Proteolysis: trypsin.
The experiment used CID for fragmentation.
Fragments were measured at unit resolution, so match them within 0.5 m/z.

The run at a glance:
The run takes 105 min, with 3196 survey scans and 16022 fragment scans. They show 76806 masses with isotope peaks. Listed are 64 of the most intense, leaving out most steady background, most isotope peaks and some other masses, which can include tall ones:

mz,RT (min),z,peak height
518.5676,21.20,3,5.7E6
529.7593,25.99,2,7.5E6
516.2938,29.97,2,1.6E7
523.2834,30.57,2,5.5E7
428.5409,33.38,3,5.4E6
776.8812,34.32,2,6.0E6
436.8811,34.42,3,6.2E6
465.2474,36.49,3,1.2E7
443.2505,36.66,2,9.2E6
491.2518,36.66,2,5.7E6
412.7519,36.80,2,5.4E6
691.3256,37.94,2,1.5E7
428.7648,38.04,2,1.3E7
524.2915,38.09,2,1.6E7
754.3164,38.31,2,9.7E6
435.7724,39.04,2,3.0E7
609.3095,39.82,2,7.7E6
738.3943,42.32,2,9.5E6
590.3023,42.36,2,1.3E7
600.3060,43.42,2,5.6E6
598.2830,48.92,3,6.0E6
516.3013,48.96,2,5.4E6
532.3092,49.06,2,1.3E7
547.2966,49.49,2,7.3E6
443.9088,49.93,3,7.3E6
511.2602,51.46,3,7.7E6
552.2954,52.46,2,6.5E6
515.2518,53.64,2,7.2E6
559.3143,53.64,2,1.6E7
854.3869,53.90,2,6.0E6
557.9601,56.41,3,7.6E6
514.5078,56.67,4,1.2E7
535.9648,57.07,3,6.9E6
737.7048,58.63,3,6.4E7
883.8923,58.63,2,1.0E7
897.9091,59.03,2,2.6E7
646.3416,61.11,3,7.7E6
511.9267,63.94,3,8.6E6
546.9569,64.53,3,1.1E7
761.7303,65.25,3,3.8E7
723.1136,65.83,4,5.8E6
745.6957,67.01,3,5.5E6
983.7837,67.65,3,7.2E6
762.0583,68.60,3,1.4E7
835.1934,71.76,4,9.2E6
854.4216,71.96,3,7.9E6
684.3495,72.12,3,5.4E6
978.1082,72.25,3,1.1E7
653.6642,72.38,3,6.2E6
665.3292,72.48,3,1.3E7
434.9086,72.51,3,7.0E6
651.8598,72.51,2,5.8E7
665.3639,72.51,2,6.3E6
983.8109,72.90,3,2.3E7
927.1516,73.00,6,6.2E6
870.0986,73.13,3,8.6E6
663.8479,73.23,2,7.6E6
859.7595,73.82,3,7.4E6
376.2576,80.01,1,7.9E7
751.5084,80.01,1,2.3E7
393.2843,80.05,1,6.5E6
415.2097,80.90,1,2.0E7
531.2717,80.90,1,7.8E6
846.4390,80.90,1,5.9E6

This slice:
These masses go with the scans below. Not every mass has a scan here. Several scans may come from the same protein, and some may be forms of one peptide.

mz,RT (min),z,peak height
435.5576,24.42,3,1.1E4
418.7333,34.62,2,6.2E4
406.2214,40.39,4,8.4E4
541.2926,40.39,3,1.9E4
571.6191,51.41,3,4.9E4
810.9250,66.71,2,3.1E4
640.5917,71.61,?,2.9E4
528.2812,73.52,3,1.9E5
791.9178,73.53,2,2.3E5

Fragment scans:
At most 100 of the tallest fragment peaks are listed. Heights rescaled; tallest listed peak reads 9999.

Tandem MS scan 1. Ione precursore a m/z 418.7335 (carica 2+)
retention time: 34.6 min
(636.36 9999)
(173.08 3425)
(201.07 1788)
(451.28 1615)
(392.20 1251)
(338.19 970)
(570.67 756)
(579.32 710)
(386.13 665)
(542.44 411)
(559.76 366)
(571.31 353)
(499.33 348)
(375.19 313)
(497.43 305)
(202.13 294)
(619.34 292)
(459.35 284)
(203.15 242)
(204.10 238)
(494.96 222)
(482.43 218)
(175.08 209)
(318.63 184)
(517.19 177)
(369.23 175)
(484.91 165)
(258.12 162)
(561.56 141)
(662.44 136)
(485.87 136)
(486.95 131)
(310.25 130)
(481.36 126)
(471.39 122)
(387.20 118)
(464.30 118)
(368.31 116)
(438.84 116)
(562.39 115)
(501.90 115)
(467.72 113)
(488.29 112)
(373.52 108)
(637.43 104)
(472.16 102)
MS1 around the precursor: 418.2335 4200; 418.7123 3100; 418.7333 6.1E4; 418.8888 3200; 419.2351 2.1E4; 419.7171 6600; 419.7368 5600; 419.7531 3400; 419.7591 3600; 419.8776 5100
Annotated peaks: 175.08: y1 +R; 338.19: y2 +Y; 451.28: y3 +I; 579.32: y4 +Q; 636.36: y5 +G; 375.19: y6(2+) +L; 201.07: b2 +SL; 386.13: b4 +GQ; 499.33: b5 +I; 619.34: y5-NH3; 173.08: a2; 387.20: b4 13C; 637.43: y5 13C
Candidate: SLGQIYR
Probability correct: 90%

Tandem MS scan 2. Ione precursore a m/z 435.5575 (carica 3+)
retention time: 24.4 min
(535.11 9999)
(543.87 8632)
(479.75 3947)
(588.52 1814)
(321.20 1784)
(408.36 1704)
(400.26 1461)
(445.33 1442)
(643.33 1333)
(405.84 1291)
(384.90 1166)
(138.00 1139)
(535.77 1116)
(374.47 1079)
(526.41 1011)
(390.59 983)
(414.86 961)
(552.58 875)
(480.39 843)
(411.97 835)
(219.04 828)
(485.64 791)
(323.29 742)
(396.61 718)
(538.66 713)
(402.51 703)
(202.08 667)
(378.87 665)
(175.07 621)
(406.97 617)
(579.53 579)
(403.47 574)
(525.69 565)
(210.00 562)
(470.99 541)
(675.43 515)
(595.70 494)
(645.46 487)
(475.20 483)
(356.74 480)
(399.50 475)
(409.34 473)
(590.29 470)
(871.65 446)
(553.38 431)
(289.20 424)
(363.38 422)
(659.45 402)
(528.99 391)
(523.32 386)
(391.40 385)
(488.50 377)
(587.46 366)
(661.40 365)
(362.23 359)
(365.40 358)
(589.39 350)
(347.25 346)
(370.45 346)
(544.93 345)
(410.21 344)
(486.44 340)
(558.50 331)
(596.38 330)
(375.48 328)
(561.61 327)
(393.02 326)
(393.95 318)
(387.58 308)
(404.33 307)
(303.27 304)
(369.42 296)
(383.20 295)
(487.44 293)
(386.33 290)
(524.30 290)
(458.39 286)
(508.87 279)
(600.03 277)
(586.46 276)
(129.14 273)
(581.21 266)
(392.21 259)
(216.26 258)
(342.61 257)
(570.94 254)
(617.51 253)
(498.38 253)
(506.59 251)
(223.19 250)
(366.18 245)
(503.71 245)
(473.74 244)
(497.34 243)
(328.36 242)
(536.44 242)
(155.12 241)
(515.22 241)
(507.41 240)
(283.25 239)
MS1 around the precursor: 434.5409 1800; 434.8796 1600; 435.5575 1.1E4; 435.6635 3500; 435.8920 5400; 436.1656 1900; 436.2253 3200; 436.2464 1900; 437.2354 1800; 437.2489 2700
Annotated peaks: 175.07: y1 +R; 303.27: y2 +K; 445.33: y4 +AA; 558.50: y5 +I; 645.46: y6 +S; 479.75: y9(2+) +SPE; 543.87: y10(2+) +Q; 411.97: y11(3+) +M(ox); 219.04: b2 +AM(ox); 347.25: b3 +Q; 535.11: y10-H2O(2+); 374.47: b7(2+) or y3
Candidate: AM(ox)QSPESIAAKR
Probability correct: 99%

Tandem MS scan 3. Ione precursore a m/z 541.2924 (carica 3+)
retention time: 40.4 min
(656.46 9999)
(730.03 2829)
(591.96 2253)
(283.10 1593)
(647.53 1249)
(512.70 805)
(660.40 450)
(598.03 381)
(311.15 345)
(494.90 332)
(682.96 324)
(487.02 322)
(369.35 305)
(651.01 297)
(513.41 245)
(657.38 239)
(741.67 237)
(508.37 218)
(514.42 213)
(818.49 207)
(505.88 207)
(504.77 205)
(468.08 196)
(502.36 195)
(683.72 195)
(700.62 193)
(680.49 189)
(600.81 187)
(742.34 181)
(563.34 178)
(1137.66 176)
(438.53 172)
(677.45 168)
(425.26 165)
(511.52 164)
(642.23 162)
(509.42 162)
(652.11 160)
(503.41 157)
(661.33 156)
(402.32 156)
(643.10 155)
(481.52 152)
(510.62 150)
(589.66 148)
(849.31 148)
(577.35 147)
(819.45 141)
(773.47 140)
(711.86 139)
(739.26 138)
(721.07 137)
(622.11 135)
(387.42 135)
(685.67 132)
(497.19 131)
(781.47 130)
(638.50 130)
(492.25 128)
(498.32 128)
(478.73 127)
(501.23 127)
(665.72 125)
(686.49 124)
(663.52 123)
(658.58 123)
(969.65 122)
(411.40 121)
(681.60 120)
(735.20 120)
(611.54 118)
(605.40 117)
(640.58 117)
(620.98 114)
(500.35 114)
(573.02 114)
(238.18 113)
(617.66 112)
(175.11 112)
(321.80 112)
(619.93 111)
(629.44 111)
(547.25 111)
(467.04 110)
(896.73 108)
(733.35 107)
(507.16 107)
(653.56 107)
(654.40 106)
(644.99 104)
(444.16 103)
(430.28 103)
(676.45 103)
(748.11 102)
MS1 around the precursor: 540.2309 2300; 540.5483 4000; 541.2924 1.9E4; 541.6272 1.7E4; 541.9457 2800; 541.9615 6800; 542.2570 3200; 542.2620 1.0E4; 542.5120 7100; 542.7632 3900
Annotated peaks: 591.96: y10(2+); 656.46: y11(2+) +E; 730.03: y12(2+) +F; 487.02: y12(3+); 311.15: b2 +YF; 513.41: y4-H2O; 647.53: y11-H2O(2+); 283.10: a2
Candidate: YFEGRPVIEEVKR
Probability correct: 99%

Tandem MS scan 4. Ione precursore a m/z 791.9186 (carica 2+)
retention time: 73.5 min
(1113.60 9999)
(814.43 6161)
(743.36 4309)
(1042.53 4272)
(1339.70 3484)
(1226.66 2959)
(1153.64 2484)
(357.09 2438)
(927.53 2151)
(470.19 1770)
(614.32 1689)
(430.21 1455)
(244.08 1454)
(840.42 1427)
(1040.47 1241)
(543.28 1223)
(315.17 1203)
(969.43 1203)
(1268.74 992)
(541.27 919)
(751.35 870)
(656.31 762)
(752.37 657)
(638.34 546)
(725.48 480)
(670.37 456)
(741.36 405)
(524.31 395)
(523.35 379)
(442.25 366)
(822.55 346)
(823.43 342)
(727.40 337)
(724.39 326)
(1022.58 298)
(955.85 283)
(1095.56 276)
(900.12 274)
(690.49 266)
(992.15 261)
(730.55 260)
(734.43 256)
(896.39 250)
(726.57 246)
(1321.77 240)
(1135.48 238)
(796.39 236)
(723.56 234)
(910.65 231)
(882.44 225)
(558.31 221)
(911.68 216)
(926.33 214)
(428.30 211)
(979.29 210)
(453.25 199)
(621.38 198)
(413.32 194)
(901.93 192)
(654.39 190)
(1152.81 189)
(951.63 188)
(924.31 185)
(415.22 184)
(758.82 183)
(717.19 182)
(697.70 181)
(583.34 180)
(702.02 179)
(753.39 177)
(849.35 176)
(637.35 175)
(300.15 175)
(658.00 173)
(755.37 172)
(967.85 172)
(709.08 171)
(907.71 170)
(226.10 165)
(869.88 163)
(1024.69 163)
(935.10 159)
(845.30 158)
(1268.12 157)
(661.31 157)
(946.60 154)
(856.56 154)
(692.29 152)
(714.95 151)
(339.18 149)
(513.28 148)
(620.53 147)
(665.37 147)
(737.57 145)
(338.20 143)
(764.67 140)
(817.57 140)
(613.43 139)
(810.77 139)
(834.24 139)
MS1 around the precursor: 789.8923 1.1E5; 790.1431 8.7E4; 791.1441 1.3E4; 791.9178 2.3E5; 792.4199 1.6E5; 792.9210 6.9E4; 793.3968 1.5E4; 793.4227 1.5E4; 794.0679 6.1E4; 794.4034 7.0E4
Annotated peaks: 315.17: y3 +APK; 430.21: y4 +D; 543.28: y5 +I; 614.32: y6 +A; 743.36: y7 +E; 814.43: y8 +A; 927.53: y9 +I; 1042.53: y10 +D; 1113.60: y11 +A; 1226.66: y12 +I; 1339.70: y13 +L; 670.37: y13(2+); 734.43: y14(2+) +Q; 357.09: b3 +DQL; 470.19: b4 +I; 541.27: b5 +A; 656.31: b6 +D; 840.42: b8 +IA; 969.43: b9 +E; 1040.47: b10 +A; 1153.64: b11 +I; 1268.74: b12 +D; 796.39: y8-H2O; 1095.56: y11-H2O; 523.35: b5-H2O; 524.31: b5-NH3; 638.34: b6-H2O; 751.35: b7-H2O; 822.55: b8-H2O; 1022.58: b10-H2O; 1135.48: b11-H2O; 442.25: a4; 741.36: a7; 244.08: b2 or y2
Candidate: DQLIADIAEAIDAPK
Probability correct: 99%

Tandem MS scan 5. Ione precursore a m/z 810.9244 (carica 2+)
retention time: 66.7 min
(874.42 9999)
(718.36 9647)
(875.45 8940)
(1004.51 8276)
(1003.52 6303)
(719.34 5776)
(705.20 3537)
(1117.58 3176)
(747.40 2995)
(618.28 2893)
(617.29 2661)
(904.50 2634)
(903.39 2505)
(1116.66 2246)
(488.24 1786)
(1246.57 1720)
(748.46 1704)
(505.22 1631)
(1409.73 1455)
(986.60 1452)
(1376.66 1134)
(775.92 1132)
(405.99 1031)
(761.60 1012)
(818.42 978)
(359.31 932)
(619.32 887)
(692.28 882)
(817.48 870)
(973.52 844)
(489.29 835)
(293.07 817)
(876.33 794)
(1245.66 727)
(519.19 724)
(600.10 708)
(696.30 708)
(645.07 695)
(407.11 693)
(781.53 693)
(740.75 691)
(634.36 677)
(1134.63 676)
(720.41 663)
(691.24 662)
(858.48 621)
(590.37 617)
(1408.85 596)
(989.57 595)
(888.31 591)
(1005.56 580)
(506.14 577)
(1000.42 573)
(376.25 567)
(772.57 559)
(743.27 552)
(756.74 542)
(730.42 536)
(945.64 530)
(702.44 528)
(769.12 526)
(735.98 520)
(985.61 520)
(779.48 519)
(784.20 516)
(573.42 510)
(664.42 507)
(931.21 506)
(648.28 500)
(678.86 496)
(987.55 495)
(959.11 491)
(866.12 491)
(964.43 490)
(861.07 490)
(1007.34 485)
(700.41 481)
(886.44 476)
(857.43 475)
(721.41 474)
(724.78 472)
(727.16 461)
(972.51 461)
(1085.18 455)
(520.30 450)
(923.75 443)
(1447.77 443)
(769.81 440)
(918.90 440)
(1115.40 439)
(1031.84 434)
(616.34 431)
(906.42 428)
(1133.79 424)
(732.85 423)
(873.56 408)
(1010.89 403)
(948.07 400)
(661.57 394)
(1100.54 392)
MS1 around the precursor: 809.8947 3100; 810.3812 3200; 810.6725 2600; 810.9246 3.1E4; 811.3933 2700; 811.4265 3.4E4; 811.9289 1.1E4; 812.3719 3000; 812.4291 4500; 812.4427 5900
Annotated peaks: none made
Candidate: no reliable match

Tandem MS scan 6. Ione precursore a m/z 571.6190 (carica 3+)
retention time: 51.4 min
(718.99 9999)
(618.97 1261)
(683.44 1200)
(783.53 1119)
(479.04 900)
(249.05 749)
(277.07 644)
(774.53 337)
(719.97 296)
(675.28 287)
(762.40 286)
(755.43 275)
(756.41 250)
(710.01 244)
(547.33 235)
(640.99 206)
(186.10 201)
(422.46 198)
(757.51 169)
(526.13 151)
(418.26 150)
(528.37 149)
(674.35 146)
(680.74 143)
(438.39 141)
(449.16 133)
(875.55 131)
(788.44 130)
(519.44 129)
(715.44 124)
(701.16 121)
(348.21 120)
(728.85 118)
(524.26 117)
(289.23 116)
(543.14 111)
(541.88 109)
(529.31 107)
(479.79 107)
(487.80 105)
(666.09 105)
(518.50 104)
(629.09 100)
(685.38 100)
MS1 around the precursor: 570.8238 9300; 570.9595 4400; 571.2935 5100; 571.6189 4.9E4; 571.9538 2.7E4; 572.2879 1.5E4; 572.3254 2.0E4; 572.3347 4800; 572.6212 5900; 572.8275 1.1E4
Annotated peaks: 547.33: y5; 675.28: y6 +K; 762.40: y7 +S; 618.97: y11(2+); 683.44: y12(2+) +E; 718.99: y13(2+) +A; 783.53: y14(2+) +T(fo); 277.07: b2 +FT(fo); 479.04: y9-H2O(2+); 710.01: y13-H2O(2+); 774.53: y14-H2O(2+)
Candidate: FT(fo)AEVYVLSKEEGGR
Probability correct: 80%
Competing matches: (fo)-FTAEVYVLSKEEGGR 10%
The peaks do not settle the modification site.

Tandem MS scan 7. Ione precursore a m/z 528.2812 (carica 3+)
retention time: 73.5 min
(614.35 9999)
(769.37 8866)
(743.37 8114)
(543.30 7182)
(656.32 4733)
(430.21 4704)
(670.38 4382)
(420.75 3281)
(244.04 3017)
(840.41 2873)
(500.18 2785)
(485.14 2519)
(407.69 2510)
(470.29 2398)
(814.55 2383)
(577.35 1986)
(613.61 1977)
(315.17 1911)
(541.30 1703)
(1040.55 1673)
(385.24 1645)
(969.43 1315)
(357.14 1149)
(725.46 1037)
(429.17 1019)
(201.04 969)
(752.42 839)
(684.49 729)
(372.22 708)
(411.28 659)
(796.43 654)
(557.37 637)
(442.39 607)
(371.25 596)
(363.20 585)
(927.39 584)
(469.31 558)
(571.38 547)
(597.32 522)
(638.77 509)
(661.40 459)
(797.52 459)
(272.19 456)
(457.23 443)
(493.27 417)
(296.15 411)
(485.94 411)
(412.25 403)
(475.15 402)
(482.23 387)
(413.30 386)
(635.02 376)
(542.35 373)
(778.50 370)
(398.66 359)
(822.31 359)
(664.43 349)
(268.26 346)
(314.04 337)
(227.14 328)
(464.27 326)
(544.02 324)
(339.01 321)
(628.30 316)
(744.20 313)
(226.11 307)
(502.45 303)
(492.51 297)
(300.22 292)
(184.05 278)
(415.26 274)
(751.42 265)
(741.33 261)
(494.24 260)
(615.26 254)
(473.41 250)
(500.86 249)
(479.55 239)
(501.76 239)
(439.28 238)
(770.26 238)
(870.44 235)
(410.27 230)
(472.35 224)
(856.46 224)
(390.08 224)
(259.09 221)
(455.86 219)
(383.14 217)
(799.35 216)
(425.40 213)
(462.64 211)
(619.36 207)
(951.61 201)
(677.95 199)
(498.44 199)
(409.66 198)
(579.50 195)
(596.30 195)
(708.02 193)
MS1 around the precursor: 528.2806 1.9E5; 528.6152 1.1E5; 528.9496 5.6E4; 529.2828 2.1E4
The same neutral mass as scan 4, in a different charge state and at about the same time. The peaks in common include that scan's b9, b10, y3, y4, y5, y6, y7 and y8.
Annotated peaks: 315.17: y3 +APK; 430.21: y4 +D; 543.30: y5 +I; 614.35: y6 +A; 743.37: y7 +E; 372.22: y7(2+); 814.55: y8 +A; 407.69: y8(2+); 464.27: y9(2+) +I; 557.37: y11(2+) +AD; 613.61: y12(2+) +I; 244.04: b2 +DQ; 357.14: b3 +L; 470.29: b4 +I; 541.30: b5 +A; 656.32: b6 +D; 769.37: b7 +I; 385.24: b7(2+); 840.41: b8 +A; 420.75: b8(2+); 969.43: b9 +E; 485.14: b9(2+); 1040.55: b10 +A; 577.35: b11(2+) +I; 597.32: y6-NH3; 725.46: y14-H2O(2+); 751.42: b7-H2O; 670.38: y13(2+) or b13(2+); 542.35: b5 13C; 615.26: y6 13C; 744.20: y7 13C; 770.26: b7 13C
Candidate: DQLIADIAEAIDAPK
Probability correct: 99%

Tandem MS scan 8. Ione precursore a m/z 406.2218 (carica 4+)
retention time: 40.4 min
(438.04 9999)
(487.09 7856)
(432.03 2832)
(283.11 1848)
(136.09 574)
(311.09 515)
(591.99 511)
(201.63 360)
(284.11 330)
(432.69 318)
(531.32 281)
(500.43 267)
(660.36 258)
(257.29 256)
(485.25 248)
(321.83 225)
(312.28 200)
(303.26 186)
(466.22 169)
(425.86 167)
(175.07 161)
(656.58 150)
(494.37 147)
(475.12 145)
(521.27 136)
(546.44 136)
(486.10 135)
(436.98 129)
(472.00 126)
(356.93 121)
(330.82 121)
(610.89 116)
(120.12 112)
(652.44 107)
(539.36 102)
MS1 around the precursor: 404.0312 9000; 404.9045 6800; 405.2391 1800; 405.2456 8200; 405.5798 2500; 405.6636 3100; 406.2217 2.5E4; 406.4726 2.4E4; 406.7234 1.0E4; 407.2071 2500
Same neutral mass as scan 3, in a different charge state and at about the same time. The peaks in common include that scan's b2, y10(2+) and y12(3+).
Annotated peaks: 201.63: y3(2+) +VKR; 531.32: y4 +E; 485.25: y8(2+); 591.99: y10(2+) +GR; 438.04: y11(3+) +E; 487.09: y12(3+) +F; 311.09: b2 +YF; 432.03: y11-H2O(3+); 283.11: a2
Candidate: YFEGRPVIEEVKR
Probability correct: 99%

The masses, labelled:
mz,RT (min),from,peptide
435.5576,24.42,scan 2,AM(ox)QSPESIAAKR
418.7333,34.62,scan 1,SLGQIYR
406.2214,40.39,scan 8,YFEGRPVIEEVKR
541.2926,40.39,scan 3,YFEGRPVIEEVKR
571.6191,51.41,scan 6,FT(fo)AEVYVLSKEEGGR (site uncertain)
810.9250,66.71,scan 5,not assigned
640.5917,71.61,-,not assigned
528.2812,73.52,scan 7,DQLIADIAEAIDAPK
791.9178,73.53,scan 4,DQLIADIAEAIDAPK